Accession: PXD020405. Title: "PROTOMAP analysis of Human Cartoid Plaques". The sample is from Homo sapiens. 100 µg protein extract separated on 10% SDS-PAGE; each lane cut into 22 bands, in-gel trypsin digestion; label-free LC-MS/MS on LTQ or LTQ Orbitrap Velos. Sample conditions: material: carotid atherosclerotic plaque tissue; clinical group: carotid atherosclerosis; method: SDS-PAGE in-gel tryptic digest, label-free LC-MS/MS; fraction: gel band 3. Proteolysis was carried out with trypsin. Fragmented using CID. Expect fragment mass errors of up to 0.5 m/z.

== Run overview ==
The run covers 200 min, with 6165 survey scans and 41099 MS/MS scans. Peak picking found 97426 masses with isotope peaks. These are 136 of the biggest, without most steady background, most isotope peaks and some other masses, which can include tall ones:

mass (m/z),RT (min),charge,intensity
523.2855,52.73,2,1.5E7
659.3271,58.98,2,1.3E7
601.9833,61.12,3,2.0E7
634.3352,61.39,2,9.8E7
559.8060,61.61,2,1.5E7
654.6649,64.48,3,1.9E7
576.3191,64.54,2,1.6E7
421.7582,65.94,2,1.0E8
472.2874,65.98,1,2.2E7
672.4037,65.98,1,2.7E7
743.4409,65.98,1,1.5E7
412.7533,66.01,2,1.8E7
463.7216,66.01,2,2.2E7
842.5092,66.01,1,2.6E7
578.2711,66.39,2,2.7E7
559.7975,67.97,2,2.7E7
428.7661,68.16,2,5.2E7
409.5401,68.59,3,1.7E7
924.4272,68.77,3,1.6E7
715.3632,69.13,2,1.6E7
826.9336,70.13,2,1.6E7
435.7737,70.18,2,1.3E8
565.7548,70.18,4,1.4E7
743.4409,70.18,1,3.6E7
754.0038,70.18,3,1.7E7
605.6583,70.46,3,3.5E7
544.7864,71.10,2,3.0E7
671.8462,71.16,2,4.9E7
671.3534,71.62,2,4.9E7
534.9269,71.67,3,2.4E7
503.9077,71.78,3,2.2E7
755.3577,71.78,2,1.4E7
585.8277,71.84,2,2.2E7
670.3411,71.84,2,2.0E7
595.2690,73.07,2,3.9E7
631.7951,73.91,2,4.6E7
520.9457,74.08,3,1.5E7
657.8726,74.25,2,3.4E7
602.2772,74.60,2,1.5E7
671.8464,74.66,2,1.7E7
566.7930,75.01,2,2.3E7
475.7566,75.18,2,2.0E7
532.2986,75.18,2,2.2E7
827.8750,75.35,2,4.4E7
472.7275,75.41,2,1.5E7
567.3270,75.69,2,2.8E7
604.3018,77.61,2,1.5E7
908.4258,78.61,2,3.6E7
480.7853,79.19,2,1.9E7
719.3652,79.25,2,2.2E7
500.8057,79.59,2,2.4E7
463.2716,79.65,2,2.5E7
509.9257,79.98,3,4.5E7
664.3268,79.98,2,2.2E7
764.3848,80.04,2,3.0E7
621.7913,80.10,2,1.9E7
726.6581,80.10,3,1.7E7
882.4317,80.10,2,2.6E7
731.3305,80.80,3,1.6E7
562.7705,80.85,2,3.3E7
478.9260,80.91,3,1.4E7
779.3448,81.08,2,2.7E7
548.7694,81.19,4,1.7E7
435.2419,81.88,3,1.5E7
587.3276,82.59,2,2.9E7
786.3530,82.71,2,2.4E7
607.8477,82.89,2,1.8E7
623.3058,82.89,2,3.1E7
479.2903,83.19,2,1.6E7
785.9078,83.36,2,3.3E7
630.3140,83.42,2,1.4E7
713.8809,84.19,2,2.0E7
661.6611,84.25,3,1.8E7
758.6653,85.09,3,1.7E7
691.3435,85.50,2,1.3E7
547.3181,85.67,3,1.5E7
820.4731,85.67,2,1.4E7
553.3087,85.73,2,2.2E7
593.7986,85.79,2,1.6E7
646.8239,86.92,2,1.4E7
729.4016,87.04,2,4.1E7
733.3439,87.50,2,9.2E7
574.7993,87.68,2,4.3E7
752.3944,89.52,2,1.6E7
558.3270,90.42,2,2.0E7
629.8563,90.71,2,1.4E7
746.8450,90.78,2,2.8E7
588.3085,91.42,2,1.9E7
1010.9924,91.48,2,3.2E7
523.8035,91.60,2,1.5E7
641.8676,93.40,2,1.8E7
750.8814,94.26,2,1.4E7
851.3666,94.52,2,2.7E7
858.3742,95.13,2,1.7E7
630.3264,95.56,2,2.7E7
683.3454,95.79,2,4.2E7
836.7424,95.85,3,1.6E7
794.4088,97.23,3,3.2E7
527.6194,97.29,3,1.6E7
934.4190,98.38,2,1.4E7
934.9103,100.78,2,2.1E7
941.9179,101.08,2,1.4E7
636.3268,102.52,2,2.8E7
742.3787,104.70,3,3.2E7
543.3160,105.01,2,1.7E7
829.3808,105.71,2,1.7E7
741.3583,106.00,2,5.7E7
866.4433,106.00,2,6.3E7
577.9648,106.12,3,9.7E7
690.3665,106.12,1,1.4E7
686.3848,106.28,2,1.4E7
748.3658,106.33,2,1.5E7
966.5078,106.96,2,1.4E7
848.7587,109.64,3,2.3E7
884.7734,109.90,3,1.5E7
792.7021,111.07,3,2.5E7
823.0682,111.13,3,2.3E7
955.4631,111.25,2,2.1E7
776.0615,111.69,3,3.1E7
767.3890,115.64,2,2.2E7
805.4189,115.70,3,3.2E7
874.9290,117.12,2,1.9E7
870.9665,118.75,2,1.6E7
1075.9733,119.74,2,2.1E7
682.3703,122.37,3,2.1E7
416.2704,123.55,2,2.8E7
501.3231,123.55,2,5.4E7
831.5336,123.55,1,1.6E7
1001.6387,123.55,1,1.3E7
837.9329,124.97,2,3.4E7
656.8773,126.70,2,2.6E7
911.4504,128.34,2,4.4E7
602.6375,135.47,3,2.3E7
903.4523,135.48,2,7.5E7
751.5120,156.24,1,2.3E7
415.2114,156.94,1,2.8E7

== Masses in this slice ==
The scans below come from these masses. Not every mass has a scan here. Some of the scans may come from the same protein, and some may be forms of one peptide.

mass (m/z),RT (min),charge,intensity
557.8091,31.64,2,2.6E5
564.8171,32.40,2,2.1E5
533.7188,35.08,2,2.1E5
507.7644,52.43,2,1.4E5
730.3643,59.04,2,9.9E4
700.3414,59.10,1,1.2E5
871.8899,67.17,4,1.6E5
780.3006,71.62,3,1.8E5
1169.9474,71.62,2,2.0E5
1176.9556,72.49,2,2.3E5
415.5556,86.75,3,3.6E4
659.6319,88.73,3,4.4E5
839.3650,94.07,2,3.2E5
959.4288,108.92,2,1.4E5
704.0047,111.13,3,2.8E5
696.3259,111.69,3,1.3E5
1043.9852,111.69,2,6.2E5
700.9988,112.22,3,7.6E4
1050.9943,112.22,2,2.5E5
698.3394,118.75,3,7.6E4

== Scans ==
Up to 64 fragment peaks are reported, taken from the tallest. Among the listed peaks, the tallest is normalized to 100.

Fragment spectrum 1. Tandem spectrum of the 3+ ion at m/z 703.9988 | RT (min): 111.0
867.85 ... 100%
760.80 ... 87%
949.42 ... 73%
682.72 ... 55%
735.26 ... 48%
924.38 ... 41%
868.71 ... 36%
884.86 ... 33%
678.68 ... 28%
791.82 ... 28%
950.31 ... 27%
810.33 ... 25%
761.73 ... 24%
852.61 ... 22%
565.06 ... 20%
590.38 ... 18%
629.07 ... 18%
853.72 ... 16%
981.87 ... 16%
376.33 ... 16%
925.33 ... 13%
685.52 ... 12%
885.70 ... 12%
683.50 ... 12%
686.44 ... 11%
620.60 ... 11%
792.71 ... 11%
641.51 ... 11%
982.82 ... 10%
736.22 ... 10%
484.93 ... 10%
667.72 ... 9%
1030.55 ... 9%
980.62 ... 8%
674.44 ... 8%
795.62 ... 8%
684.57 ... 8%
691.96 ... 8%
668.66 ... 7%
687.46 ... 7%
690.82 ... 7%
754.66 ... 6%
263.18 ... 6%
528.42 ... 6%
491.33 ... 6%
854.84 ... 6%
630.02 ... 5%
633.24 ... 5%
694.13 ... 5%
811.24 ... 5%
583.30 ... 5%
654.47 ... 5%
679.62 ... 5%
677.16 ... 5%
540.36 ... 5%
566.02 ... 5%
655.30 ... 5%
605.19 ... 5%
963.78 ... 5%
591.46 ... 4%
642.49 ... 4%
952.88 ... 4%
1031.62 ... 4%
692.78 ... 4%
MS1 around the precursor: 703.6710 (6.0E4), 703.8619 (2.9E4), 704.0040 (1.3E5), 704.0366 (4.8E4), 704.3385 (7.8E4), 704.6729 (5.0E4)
Suggested sequence: M[+15.9949]DIDVPDVEVQ[+0.9840]GPDWHLK (low, 60%)
From: Neuroblast differentiation-associated protein AHNAK (AHNAK, Q09666), if the peptide is right
Ion assignments: 867.85 [y15^2+], 760.80 [y13^2+], 924.38 [y16^2+], 852.61 [y7], 590.38 [b5], 376.33 [b3], 1030.55 [b9], 795.62 [y6], 263.18 [b2], 491.33 [b4], 591.46 [b5 isotope], 1031.62 [b9 isotope]

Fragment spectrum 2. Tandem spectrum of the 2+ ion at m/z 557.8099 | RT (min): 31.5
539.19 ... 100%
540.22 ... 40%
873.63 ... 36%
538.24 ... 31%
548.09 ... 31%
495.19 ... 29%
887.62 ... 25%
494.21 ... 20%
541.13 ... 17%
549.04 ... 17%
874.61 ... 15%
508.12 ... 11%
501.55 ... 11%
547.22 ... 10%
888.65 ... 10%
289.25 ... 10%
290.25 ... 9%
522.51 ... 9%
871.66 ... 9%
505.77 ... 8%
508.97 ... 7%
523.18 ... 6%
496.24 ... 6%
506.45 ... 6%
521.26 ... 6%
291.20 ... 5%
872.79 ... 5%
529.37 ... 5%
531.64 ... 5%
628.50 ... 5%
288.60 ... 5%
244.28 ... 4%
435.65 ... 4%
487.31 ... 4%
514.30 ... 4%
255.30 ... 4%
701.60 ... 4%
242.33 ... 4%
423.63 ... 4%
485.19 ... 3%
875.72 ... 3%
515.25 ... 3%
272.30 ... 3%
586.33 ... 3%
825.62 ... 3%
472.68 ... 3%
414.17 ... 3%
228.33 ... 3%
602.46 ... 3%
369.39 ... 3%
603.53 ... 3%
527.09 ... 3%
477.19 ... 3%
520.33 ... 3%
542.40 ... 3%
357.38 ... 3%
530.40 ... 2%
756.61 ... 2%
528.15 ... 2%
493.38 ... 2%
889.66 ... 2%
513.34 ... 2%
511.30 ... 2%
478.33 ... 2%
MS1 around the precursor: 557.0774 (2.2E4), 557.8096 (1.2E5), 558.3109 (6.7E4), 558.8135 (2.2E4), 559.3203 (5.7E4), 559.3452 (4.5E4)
Suggested sequence: LKGDVDVSGPK (high, 99%)
From: Neuroblast differentiation-associated protein AHNAK (AHNAK, Q09666)
Ion assignments: 873.63 [y9], 495.19 [b5-H2O], 874.61 [y9 isotope], 501.55 [y10^2+], 871.66 [b9], 872.79 [b9 isotope], 487.31 [y5], 242.33 [b2], 414.17 [b4], 602.46 [y6], 513.34 [b5]

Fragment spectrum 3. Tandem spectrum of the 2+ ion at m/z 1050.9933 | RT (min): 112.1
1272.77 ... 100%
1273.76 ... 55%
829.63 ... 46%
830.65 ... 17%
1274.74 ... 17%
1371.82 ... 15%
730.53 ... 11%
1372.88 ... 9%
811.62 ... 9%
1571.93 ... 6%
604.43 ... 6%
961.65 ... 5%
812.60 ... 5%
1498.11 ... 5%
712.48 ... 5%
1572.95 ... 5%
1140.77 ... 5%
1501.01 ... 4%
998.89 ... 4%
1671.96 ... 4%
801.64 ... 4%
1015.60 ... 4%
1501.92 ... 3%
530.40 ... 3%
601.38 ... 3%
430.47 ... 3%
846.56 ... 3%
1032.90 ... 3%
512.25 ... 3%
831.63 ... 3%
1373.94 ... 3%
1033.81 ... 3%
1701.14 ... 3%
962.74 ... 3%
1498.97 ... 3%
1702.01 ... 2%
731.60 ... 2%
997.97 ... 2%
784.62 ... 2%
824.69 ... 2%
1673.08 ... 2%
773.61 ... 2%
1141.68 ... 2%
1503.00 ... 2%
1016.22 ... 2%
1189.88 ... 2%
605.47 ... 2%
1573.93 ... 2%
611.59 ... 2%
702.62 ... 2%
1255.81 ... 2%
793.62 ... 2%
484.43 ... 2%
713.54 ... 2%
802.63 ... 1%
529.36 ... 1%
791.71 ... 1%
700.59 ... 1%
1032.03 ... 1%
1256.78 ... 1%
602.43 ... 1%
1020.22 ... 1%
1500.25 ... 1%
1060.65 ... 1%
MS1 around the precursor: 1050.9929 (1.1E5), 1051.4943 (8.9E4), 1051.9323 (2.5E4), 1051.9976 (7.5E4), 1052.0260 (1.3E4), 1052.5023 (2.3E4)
Suggested sequence: GPFVEAEVPDVDLEC[+71.0371]PDAK (fairly high, 90%)
From: Neuroblast differentiation-associated protein AHNAK (AHNAK, Q09666)
Ion assignments: 1272.77 [y11], 1273.76 [y11 isotope], 829.63 [b8], 830.65 [b8 isotope], 1371.82 [y12], 730.53 [b7], 1372.88 [y12 isotope], 811.62 [b8-H2O], 1571.93 [y14], 604.43 [y5], 961.65 [y8], 712.48 [b7-H2O], 1572.95 [y14 isotope], 1140.77 [b11], 1501.01 [y13], 1671.96 [b15], 801.64 [a8], 1501.92 [y13 isotope], 530.40 [b5], 601.38 [b6], 430.47 [y4], 846.56 [y7], 962.74 [y8 isotope], 731.60 [b7 isotope], 1673.08 [b15 isotope], 1141.68 [b11 isotope], 605.47 [y5 isotope], 713.54 [b7-H2O isotope], 602.43 [b6 isotope]

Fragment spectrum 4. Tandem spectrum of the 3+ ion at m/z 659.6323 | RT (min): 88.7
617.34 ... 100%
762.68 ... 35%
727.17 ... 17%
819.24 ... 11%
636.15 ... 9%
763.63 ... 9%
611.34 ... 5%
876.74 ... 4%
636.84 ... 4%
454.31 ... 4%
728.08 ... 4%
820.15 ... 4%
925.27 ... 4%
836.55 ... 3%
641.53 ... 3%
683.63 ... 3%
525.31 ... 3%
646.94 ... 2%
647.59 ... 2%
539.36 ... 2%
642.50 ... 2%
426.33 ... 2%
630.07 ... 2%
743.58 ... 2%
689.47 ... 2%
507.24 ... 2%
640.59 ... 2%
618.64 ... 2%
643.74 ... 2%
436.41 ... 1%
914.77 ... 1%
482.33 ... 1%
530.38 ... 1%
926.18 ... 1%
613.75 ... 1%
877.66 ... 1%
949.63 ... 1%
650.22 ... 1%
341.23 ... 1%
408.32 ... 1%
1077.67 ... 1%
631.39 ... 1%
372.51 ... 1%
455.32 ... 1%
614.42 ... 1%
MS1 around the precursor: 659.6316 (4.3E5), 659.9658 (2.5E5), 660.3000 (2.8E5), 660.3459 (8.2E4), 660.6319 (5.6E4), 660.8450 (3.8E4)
Suggested sequence: AGPDLASC[+71.0371]LDVDEC[+57.0215]RER (low, 60%)
From: Latent-transforming growth factor beta-binding protein 4 (LTBP4, Q8N2S1), if the peptide is right
Ion assignments: 617.34 [y15^3+], 762.68 [y12^2+], 727.17 [y11^2+], 819.24 [y13^2+], 636.15 [y16^3+], 876.74 [y14^2+], 454.31 [b5], 925.27 [y15^2+], 683.63 [y10^2+], 525.31 [b6], 455.32 [b5 isotope]

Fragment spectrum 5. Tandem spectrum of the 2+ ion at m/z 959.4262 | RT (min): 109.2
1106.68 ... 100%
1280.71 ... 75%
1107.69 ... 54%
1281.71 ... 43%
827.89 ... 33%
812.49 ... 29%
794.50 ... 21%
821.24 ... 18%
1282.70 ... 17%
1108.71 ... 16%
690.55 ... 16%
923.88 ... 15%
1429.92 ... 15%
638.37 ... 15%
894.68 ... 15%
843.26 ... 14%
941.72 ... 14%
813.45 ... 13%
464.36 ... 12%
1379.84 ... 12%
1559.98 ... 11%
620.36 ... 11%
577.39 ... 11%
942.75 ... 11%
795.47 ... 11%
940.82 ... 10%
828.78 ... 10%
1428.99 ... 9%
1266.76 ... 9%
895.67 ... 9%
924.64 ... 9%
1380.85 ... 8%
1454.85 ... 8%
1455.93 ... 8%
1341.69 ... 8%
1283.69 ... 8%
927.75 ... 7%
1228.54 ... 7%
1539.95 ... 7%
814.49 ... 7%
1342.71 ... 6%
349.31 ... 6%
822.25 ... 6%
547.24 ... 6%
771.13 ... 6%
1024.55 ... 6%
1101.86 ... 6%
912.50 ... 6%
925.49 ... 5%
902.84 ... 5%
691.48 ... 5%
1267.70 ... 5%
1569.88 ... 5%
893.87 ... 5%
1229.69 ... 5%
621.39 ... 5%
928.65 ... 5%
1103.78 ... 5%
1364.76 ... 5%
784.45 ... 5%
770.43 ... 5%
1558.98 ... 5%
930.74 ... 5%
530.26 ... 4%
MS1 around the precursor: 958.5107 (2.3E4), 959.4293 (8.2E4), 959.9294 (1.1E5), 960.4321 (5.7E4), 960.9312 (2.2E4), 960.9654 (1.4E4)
Suggested sequence: GGYTC[+57.0215]VC[+71.0371]PDGFLLDSSR (fairly high, 90%)
From: Latent-transforming growth factor beta-binding protein 4 (LTBP4, Q8N2S1)
Ion assignments: 1106.68 [y10], 1280.71 [y11], 1107.69 [y10 isotope], 1281.71 [y11 isotope], 812.49 [b7], 794.50 [b7-H2O], 821.24 [y14^2+], 690.55 [y6], 638.37 [b6], 894.68 [y8], 813.45 [b7 isotope], 464.36 [y4], 1379.84 [y12], 620.36 [b6-H2O], 577.39 [y5], 795.47 [b7-H2O isotope], 895.67 [y8 isotope], 1380.85 [y12 isotope], 1454.85 [b13], 1455.93 [b13 isotope], 1341.69 [b12], 1228.54 [b11], 1539.95 [y13], 1342.71 [b12 isotope], 349.31 [y3], 1024.55 [b9], 691.48 [y6 isotope], 1569.88 [b14], 1229.69 [b11 isotope], 784.45 [a7], 770.43 [y13^2+]

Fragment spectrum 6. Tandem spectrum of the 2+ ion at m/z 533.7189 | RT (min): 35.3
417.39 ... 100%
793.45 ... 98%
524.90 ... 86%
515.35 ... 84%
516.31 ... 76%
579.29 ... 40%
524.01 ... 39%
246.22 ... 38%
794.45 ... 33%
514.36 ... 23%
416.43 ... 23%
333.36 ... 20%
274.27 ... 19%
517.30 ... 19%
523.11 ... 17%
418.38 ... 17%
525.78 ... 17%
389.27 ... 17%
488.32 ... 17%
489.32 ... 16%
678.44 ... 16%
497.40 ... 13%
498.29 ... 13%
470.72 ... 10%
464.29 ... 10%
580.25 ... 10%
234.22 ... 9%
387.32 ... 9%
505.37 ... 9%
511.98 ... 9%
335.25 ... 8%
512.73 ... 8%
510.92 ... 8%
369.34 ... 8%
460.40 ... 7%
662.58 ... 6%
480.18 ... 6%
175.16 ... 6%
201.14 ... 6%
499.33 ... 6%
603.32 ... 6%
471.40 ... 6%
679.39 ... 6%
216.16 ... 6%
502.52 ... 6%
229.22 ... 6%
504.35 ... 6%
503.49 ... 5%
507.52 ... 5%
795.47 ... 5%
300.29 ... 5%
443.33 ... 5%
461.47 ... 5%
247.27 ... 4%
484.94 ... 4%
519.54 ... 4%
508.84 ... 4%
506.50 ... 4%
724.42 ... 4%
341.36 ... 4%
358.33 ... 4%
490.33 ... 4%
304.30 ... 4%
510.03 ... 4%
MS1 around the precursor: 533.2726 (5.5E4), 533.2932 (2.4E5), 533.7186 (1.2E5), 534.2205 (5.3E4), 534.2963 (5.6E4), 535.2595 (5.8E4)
Suggested sequence: C[+57.0215]IDVDEC[+57.0215]R (low, 50%) / C[+57.0215]LDVDEC[+57.0215]R (low, 50%)
From: Latent-transforming growth factor beta-binding protein 4 (LTBP4, Q8N2S1)
Ion assignments under the best match: 793.45 [y6], 524.90 [precursor-H2O^2+], 579.29 [y4], 246.22 [a2], 794.45 [y6 isotope], 274.27 [b2], 389.27 [b3], 488.32 [b4], 678.44 [y5], 464.29 [y3], 580.25 [y4 isotope], 335.25 [y2], 175.16 [y1], 603.32 [b5], 679.39 [y5 isotope]

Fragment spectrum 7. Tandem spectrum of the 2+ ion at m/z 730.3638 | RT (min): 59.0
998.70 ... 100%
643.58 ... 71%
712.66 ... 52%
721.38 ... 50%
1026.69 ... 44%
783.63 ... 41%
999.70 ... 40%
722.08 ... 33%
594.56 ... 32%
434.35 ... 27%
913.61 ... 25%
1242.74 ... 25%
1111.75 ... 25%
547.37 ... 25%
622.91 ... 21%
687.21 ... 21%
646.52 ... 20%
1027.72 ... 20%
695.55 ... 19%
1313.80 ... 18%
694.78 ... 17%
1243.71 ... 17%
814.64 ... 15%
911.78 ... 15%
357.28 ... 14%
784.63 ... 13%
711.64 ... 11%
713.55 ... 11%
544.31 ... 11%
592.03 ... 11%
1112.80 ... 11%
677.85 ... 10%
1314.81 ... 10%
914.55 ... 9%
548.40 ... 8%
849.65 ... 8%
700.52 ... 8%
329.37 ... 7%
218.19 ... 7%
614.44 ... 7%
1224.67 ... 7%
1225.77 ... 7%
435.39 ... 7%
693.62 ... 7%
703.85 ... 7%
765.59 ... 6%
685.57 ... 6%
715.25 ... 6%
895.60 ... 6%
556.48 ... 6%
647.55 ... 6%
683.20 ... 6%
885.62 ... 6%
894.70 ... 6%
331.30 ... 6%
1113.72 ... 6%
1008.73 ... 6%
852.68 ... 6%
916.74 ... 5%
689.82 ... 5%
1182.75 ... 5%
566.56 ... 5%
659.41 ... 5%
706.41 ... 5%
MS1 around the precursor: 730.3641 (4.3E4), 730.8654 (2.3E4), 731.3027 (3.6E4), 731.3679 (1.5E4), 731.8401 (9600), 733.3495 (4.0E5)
Suggested sequence: SSC[+71.0371]ISQHVISEAK (medium, 75%)
From: Latent-transforming growth factor beta-binding protein 4 (LTBP4, Q8N2S1), if the peptide is right
Ion assignments: 998.70 [y9], 643.58 [y11^2+], 721.38 [precursor-H2O^2+], 1026.69 [b9], 783.63 [y7], 999.70 [y9 isotope], 434.35 [y4], 913.61 [b8], 1242.74 [b11], 1111.75 [y10], 547.37 [y5], 687.21 [y12^2+], 646.52 [y6], 1027.72 [b9 isotope], 1313.80 [b12], 1243.71 [b11 isotope], 814.64 [b7], 911.78 [y8], 784.63 [y7 isotope], 1112.80 [y10 isotope], 1314.81 [b12 isotope], 914.55 [b8 isotope], 548.40 [y5 isotope], 329.37 [y3-H2O], 218.19 [y2], 1224.67 [b11-H2O], 435.39 [y4 isotope], 765.59 [y7-H2O], 895.60 [b8-H2O], 556.48 [y10^2+], 647.55 [y6 isotope], 885.62 [a8], 894.70 [y8-NH3], 331.30 [b3-H2O], 1113.72 [b10], 1008.73 [b9-H2O], 659.41 [b6-H2O]

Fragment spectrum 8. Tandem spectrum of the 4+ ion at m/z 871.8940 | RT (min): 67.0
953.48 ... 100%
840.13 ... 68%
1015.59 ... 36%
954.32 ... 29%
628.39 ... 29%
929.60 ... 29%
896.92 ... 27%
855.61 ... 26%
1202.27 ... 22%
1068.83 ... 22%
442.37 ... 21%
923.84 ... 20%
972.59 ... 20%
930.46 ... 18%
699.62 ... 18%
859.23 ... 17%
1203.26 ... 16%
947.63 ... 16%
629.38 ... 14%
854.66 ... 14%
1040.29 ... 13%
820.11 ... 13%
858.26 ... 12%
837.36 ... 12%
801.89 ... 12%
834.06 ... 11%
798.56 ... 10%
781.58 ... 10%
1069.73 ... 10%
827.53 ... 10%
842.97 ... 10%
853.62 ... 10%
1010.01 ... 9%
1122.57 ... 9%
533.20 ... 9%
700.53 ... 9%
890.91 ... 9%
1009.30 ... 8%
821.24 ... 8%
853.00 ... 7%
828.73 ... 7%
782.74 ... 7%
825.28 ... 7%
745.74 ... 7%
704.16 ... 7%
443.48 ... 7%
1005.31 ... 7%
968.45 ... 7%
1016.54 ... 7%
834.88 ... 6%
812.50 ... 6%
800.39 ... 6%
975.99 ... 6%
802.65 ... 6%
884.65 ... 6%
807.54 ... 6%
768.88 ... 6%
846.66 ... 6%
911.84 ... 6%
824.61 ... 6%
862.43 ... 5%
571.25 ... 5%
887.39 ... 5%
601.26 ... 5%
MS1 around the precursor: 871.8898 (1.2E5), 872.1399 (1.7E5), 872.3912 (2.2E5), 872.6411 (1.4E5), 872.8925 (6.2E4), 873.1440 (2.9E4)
Suggested sequence: GDFGHVGQP[+15.9949]GPP[+15.9949]GEDGERGAEGPP[+15.9949]GPTGQAGEP[+15.9949]GPR (very low, 25%)
From: Collagen alpha-3(V) chain (COL5A3, P25940), if the peptide is right
Ion assignments: 953.48 [b30^3+], 840.13 [y26^3+], 1015.59 [b32^3+], 628.39 [y6], 1202.27 [b25^2+], 1068.83 [b22^2+], 442.37 [y4], 699.62 [y7], 629.38 [y6 isotope], 1040.29 [b21^2+], 798.56 [b8], 827.53 [y8], 1122.57 [y12-NH3], 700.53 [y7 isotope], 704.16 [y15^2+], 443.48 [y4 isotope], 884.65 [y9], 571.25 [y5]

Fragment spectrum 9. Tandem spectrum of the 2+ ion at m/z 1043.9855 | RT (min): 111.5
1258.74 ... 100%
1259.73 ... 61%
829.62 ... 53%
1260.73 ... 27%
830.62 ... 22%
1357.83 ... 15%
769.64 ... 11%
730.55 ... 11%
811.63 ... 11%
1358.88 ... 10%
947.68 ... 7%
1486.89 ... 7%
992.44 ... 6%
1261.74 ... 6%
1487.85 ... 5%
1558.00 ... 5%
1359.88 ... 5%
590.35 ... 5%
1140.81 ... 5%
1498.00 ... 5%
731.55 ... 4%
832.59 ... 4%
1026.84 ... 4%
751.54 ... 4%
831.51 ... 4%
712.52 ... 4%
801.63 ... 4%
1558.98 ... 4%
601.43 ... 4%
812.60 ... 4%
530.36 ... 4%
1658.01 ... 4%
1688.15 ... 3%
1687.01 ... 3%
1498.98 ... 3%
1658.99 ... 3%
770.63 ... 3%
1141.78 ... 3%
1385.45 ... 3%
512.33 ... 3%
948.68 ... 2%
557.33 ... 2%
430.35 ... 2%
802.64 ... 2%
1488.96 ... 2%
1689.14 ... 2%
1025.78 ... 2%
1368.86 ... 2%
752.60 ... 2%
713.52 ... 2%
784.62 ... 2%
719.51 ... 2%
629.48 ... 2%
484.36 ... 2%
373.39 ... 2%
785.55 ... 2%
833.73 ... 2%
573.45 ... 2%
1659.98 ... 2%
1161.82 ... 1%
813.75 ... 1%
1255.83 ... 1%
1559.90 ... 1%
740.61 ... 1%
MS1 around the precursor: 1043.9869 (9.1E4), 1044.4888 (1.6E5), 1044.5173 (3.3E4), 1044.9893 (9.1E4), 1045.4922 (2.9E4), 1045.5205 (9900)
Relative to scan 3, this peptide measures about 14.02 Da lighter. Shared peaks include scan 3's b5, b6, b7, b8, b11 and y4. Shifted by that mass: scan 3's b15 to 1658.01, y5 to 590.35, y7 to 832.59, y8 to 947.68, y11 to 1258.74.
Suggested sequence: GPFVEAEVPDVDLEC[+57.0215]PDAK (high, 99%)
From: Neuroblast differentiation-associated protein AHNAK (AHNAK, Q09666)
Ion assignments: 1258.74 [y11], 1259.73 [y11 isotope], 829.62 [b8], 830.62 [b8 isotope], 1357.83 [y12], 730.55 [b7], 811.63 [b8-H2O], 1358.88 [y12 isotope], 947.68 [y8], 1486.89 [y13], 1487.85 [y13 isotope], 1558.00 [y14], 590.35 [y5], 1140.81 [b11], 1498.00 [b14], 731.55 [b7 isotope], 832.59 [y7], 712.52 [b7-H2O], 801.63 [a8], 1558.98 [y14 isotope], 601.43 [b6], 530.36 [b5], 1658.01 [b15], 1688.15 [y15 isotope], 1687.01 [y15], 1498.98 [b14 isotope], 1658.99 [b15 isotope], 1141.78 [b11 isotope], 512.33 [b5-H2O], 948.68 [y8 isotope], 430.35 [y4], 1368.86 [b13], 719.51 [y6], 833.73 [y7 isotope], 1255.83 [b12]

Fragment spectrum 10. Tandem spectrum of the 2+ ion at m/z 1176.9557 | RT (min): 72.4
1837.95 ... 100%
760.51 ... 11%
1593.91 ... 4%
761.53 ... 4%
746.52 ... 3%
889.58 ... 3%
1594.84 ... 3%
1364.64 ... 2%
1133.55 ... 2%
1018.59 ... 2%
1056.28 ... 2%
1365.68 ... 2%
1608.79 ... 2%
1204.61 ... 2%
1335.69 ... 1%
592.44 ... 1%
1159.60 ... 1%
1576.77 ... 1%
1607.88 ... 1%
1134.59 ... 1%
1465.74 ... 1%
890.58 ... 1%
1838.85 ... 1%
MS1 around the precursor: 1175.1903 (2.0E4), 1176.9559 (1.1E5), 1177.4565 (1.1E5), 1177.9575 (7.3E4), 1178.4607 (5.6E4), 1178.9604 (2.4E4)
Suggested sequence: LEC[+57.0215]IDNDEC[+57.0215]ADEEPAC[+71.0371]EGGR (medium, 65%)
From: Latent-transforming growth factor beta-binding protein 4 (LTBP4, Q8N2S1), if the peptide is right
Ion assignments: 1837.95 [y16], 760.51 [y7], 1593.91 [b13], 761.53 [y7 isotope], 889.58 [y8], 1594.84 [b13 isotope], 1364.64 [y12], 1133.55 [y10], 1018.59 [y9], 1365.68 [y12 isotope], 1608.79 [y14], 1335.69 [b11], 592.44 [y5], 1134.59 [y10 isotope], 890.58 [y8 isotope], 1838.85 [y16 isotope]

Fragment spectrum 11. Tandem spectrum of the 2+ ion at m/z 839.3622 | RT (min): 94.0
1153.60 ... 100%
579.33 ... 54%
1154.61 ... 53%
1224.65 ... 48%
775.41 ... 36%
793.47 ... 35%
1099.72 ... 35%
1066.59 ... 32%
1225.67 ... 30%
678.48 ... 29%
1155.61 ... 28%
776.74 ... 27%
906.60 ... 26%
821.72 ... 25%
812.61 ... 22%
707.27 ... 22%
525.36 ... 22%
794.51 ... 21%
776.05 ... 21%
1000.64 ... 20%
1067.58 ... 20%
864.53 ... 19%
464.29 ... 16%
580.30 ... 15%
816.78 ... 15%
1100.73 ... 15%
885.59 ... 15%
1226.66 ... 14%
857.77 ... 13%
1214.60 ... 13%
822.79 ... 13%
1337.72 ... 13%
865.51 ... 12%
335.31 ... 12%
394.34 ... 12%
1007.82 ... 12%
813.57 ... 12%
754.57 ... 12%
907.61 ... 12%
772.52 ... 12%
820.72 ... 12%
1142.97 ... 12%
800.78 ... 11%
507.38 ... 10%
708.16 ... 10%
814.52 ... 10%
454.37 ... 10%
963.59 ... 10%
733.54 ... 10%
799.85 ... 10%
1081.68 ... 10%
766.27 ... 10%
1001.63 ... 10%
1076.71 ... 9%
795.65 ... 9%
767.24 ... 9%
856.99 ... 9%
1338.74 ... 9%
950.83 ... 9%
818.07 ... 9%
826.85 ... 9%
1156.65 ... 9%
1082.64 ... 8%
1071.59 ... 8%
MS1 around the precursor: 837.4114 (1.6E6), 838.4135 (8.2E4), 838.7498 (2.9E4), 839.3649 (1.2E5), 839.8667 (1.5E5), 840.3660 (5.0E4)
Suggested sequence: AGPDLASC[+57.0215]LDVDEC[+57.0215]R (high, 99%)
From: Latent-transforming growth factor beta-binding protein 4 (LTBP4, Q8N2S1)
Ion assignments: 1153.60 [y9], 579.33 [y4], 1154.61 [y9 isotope], 1224.65 [y10], 775.41 [y13^2+ or y6-H2O], 793.47 [y6], 1099.72 [b11], 1066.59 [y8], 1225.67 [y10 isotope], 678.48 [y5], 906.60 [y7], 525.36 [b6], 794.51 [y6 isotope], 1000.64 [b10], 1067.58 [y8 isotope], 464.29 [y3], 580.30 [y4 isotope], 1100.73 [b11 isotope], 885.59 [b9], 1214.60 [b12], 1337.72 [y11], 335.31 [y2], 907.61 [y7 isotope], 772.52 [b8], 507.38 [b6-H2O], 454.37 [b5], 1081.68 [b11-H2O], 1001.63 [b10 isotope], 1338.74 [y11 isotope], 1082.64 [b11-H2O isotope]

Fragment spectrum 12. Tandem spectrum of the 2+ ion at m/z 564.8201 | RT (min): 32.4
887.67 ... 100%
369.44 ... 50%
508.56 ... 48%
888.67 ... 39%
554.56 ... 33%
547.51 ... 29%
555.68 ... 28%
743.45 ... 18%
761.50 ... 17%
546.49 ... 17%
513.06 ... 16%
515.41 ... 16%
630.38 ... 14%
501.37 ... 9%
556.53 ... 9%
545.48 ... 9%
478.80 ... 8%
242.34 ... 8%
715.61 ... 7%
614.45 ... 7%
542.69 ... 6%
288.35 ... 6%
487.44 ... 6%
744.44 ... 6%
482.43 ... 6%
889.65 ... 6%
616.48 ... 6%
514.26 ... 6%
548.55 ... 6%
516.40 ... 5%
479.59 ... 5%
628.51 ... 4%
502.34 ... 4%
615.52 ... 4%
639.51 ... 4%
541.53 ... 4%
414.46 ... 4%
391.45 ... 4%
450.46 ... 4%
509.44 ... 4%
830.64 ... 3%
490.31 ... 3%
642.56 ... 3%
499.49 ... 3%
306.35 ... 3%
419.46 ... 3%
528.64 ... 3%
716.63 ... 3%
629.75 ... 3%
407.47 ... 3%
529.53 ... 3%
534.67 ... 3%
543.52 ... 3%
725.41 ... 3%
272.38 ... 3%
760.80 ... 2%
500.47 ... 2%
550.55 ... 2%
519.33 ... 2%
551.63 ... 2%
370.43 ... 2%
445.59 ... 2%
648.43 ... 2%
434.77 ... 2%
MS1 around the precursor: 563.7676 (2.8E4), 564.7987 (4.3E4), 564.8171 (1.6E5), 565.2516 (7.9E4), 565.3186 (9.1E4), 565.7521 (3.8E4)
Suggested sequence: unknown

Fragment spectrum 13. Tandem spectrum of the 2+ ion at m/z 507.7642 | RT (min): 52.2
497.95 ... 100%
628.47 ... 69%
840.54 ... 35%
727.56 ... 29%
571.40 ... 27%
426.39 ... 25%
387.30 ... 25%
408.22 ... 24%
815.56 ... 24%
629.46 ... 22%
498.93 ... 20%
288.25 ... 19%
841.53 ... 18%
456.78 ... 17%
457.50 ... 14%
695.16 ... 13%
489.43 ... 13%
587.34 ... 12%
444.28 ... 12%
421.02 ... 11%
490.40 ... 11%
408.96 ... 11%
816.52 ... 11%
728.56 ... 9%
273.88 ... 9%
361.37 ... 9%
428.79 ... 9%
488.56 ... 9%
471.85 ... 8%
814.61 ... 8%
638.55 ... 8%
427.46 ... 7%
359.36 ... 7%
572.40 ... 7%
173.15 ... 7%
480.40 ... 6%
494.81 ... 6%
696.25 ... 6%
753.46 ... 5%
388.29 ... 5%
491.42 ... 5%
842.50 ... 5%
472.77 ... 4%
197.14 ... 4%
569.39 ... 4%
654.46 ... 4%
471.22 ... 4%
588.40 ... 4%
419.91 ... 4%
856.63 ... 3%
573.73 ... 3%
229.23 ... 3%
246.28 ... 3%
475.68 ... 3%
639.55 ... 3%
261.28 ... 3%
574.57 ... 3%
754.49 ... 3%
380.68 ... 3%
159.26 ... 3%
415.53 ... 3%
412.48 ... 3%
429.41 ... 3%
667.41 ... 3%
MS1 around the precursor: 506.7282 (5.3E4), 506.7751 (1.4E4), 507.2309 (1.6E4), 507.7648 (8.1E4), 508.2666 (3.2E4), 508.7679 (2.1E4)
Suggested sequence: TGEVGPLGER (high, 99%)
From: Collagen alpha-3(V) chain (COL5A3, P25940)
Ion assignments: 628.47 [y6], 840.54 [b9], 727.56 [y7], 571.40 [y5], 426.39 [b5-H2O], 387.30 [b4], 629.46 [y6 isotope], 288.25 [b3], 841.53 [b9 isotope], 457.50 [y9^2+], 444.28 [b5], 728.56 [y7 isotope], 361.37 [y3], 428.79 [y8^2+], 427.46 [b5-H2O isotope], 359.36 [a4], 572.40 [y5 isotope], 388.29 [b4 isotope], 654.46 [b7], 856.63 [y8], 159.26 [b2]

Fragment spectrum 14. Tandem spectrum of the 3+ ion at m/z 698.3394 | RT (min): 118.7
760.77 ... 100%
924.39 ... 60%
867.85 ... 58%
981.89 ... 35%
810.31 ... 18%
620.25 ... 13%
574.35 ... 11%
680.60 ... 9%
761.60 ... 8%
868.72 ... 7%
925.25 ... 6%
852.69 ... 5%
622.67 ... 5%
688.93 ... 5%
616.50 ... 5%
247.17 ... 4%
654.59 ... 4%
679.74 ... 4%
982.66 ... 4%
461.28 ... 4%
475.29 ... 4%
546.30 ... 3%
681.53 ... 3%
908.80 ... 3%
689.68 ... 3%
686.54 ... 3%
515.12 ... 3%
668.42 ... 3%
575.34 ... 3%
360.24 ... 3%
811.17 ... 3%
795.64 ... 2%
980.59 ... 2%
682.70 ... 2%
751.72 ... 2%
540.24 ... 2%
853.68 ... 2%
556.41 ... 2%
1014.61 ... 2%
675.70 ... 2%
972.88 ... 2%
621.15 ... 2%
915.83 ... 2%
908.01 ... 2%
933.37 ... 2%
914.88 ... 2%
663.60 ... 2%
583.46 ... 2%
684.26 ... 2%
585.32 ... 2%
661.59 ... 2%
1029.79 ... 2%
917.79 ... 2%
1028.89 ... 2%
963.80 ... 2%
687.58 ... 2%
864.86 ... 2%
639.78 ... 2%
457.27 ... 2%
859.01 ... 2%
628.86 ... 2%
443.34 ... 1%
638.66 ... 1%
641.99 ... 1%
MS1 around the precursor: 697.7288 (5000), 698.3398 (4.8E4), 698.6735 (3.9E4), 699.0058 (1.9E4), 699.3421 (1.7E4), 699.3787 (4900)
Suggested sequence: MDIDVPDVEVQGPDWHLK (high, 99%)
From: Neuroblast differentiation-associated protein AHNAK (AHNAK, Q09666)
Ion assignments: 760.77 [y13^2+], 924.39 [y16^2+], 867.85 [y15^2+], 981.89 [y17^2+], 810.31 [y14^2+], 574.35 [b5], 680.60 [y5-H2O], 852.69 [y7], 247.17 [b2], 654.59 [y11^2+], 475.29 [b4], 681.53 [y5-H2O isotope], 575.34 [b5 isotope], 360.24 [b3], 795.64 [y6], 980.59 [y8], 853.68 [y7 isotope], 556.41 [b5-H2O], 1014.61 [b9]

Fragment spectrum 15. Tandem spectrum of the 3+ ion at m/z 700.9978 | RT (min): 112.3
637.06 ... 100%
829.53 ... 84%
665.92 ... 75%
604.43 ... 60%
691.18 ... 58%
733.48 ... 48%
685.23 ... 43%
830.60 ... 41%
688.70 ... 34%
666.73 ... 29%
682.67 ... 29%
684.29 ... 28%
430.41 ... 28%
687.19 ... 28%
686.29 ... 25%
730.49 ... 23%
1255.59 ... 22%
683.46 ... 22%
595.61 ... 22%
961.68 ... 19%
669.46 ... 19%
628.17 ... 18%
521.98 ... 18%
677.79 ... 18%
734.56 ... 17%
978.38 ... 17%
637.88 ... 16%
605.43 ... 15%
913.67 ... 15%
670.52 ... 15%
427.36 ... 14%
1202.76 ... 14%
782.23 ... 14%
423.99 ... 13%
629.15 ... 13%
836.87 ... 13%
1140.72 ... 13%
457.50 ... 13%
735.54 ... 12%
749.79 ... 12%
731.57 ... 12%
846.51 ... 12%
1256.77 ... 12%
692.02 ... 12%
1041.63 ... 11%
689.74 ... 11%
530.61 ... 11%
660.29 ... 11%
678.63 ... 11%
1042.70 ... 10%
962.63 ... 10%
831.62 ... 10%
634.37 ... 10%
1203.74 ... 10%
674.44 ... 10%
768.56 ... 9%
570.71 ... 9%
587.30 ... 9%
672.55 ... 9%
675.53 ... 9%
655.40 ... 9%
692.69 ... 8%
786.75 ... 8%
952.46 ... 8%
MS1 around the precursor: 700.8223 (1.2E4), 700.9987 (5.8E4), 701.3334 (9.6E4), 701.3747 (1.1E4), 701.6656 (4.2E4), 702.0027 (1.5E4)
The same neutral mass as scan 3, at another charge and at about the same time. Recurring here: that scan's b7, b8, b11, y4, y5, y7 and y8.
Suggested sequence: GPFVEAEVPDVDLEC[+71.0371]PDAK (fairly high, 90%)
From: Neuroblast differentiation-associated protein AHNAK (AHNAK, Q09666)
Ion assignments: 637.06 [y11^2+], 829.53 [b8], 604.43 [y5], 733.48 [y6], 685.23 [b13^2+], 830.60 [b8 isotope], 430.41 [y4], 730.49 [b7], 961.68 [y8], 734.56 [y6 isotope], 605.43 [y5 isotope], 423.99 [y7^2+], 1140.72 [b11], 749.79 [b14^2+], 731.57 [b7 isotope], 846.51 [y7], 1041.63 [b10], 962.63 [y8 isotope], 786.75 [y14^2+]

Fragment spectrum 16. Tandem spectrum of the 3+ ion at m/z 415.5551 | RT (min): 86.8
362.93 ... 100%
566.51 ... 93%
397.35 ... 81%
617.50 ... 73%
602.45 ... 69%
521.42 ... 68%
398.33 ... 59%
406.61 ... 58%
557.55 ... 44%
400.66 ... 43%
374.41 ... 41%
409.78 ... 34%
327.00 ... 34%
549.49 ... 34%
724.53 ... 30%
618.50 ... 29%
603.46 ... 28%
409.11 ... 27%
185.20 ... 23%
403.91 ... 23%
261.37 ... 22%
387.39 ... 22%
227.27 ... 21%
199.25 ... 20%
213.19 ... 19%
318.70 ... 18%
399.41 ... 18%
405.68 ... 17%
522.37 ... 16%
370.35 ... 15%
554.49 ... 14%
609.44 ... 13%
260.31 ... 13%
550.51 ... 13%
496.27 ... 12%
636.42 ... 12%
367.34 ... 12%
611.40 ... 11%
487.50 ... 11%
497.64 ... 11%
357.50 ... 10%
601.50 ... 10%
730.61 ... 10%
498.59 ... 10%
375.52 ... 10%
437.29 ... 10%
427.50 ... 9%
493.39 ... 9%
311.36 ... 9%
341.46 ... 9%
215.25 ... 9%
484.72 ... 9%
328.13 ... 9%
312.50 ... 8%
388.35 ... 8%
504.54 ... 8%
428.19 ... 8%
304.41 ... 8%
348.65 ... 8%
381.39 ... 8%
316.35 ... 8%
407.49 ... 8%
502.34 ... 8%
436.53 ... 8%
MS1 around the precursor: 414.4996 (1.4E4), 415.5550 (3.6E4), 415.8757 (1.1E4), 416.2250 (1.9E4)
Suggested sequence: unidentified

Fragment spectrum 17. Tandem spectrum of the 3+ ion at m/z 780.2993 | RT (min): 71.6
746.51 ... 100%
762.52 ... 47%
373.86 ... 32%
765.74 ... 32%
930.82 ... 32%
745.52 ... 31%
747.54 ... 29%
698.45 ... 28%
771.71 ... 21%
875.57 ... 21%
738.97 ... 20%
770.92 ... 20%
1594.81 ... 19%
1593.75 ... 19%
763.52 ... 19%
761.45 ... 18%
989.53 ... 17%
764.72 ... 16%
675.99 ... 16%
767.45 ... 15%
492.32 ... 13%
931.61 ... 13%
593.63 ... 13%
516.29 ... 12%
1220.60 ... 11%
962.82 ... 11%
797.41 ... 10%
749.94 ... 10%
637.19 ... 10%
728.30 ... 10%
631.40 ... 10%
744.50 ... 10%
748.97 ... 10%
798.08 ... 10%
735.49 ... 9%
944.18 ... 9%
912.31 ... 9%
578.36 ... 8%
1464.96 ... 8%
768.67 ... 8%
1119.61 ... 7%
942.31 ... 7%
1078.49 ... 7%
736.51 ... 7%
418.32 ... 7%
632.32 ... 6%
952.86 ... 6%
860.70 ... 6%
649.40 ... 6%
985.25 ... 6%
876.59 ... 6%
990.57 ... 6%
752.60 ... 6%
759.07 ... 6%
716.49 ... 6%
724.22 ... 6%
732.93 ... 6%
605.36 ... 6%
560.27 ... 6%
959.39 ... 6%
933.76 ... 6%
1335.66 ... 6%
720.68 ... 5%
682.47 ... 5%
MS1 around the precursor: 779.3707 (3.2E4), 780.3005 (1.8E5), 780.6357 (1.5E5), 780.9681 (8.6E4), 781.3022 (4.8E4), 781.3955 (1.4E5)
Suggested sequence: LEC[+57.0215]IDNDEC[+57.0215]ADEEPAC[+57.0215]EGGR (high, 99%)
From: Latent-transforming growth factor beta-binding protein 4 (LTBP4, Q8N2S1)
Ion assignments: 746.51 [y7], 373.86 [y7^2+], 745.52 [b6], 747.54 [y7 isotope], 875.57 [y8], 1593.75 [b13], 989.53 [b8], 675.99 [y12^2+], 516.29 [b4], 1220.60 [b10], 797.41 [b13^2+], 631.40 [b5], 798.08 [y14^2+], 912.31 [y16^2+], 578.36 [y5], 1119.61 [y10], 418.32 [y4], 860.70 [b7], 649.40 [y6], 876.59 [y8 isotope], 990.57 [b8 isotope], 732.93 [b12^2+], 1335.66 [b11]

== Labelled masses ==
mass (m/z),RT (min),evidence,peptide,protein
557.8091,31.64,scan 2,LKGDVDVSGPK,AHNAK
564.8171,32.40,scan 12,not assigned,-
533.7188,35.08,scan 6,C[+57.0215]IDVDEC[+57.0215]R (I or L uncertain),LTBP4
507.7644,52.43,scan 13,TGEVGPLGER,COL5A3
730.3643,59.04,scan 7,SSC[+71.0371]ISQHVISEAK (uncertain),"LTBP4, if the peptide is right"
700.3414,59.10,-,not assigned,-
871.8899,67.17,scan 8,GDFGHVGQP[+15.9949]GPP[+15.9949]GEDGERGAEGPP[+15.9949]GPTGQAGEP[+15.9949]GPR (only a guess),"COL5A3, if the peptide is right"
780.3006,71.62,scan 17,LEC[+57.0215]IDNDEC[+57.0215]ADEEPAC[+57.0215]EGGR,LTBP4
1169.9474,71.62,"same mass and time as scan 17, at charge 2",LEC[+57.0215]IDNDEC[+57.0215]ADEEPAC[+57.0215]EGGR,LTBP4
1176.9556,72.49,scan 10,LEC[+57.0215]IDNDEC[+57.0215]ADEEPAC[+71.0371]EGGR (uncertain),"LTBP4, if the peptide is right"
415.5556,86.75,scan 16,not assigned,-
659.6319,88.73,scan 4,AGPDLASC[+71.0371]LDVDEC[+57.0215]RER (uncertain),"LTBP4, if the peptide is right"
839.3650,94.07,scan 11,AGPDLASC[+57.0215]LDVDEC[+57.0215]R,LTBP4
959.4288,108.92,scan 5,GGYTC[+57.0215]VC[+71.0371]PDGFLLDSSR,LTBP4
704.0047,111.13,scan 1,M[+15.9949]DIDVPDVEVQ[+0.9840]GPDWHLK (uncertain),"AHNAK, if the peptide is right"
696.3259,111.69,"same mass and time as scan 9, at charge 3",GPFVEAEVPDVDLEC[+57.0215]PDAK,AHNAK
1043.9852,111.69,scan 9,GPFVEAEVPDVDLEC[+57.0215]PDAK,AHNAK
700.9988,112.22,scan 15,GPFVEAEVPDVDLEC[+71.0371]PDAK,AHNAK
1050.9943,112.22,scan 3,GPFVEAEVPDVDLEC[+71.0371]PDAK,AHNAK
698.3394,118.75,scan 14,MDIDVPDVEVQGPDWHLK,AHNAK

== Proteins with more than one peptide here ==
- Scans 2, 3, 9, 14 and 15: 3 peptides of Neuroblast differentiation-associated protein AHNAK (AHNAK, Q09666). These scans cover residues 859-876, 1819-1837 and 3307-3317 of its 5890 residues. Scan 1 may belong here too.
- Scans 5, 6, 11 and 17: 4 peptides of Latent-transforming growth factor beta-binding protein 4 (LTBP4, Q8N2S1). These scans cover residues 377-393, 585-592, 952-966 and 1292-1311 of its 1624 residues. Scans 4, 7 and 10 may belong here too.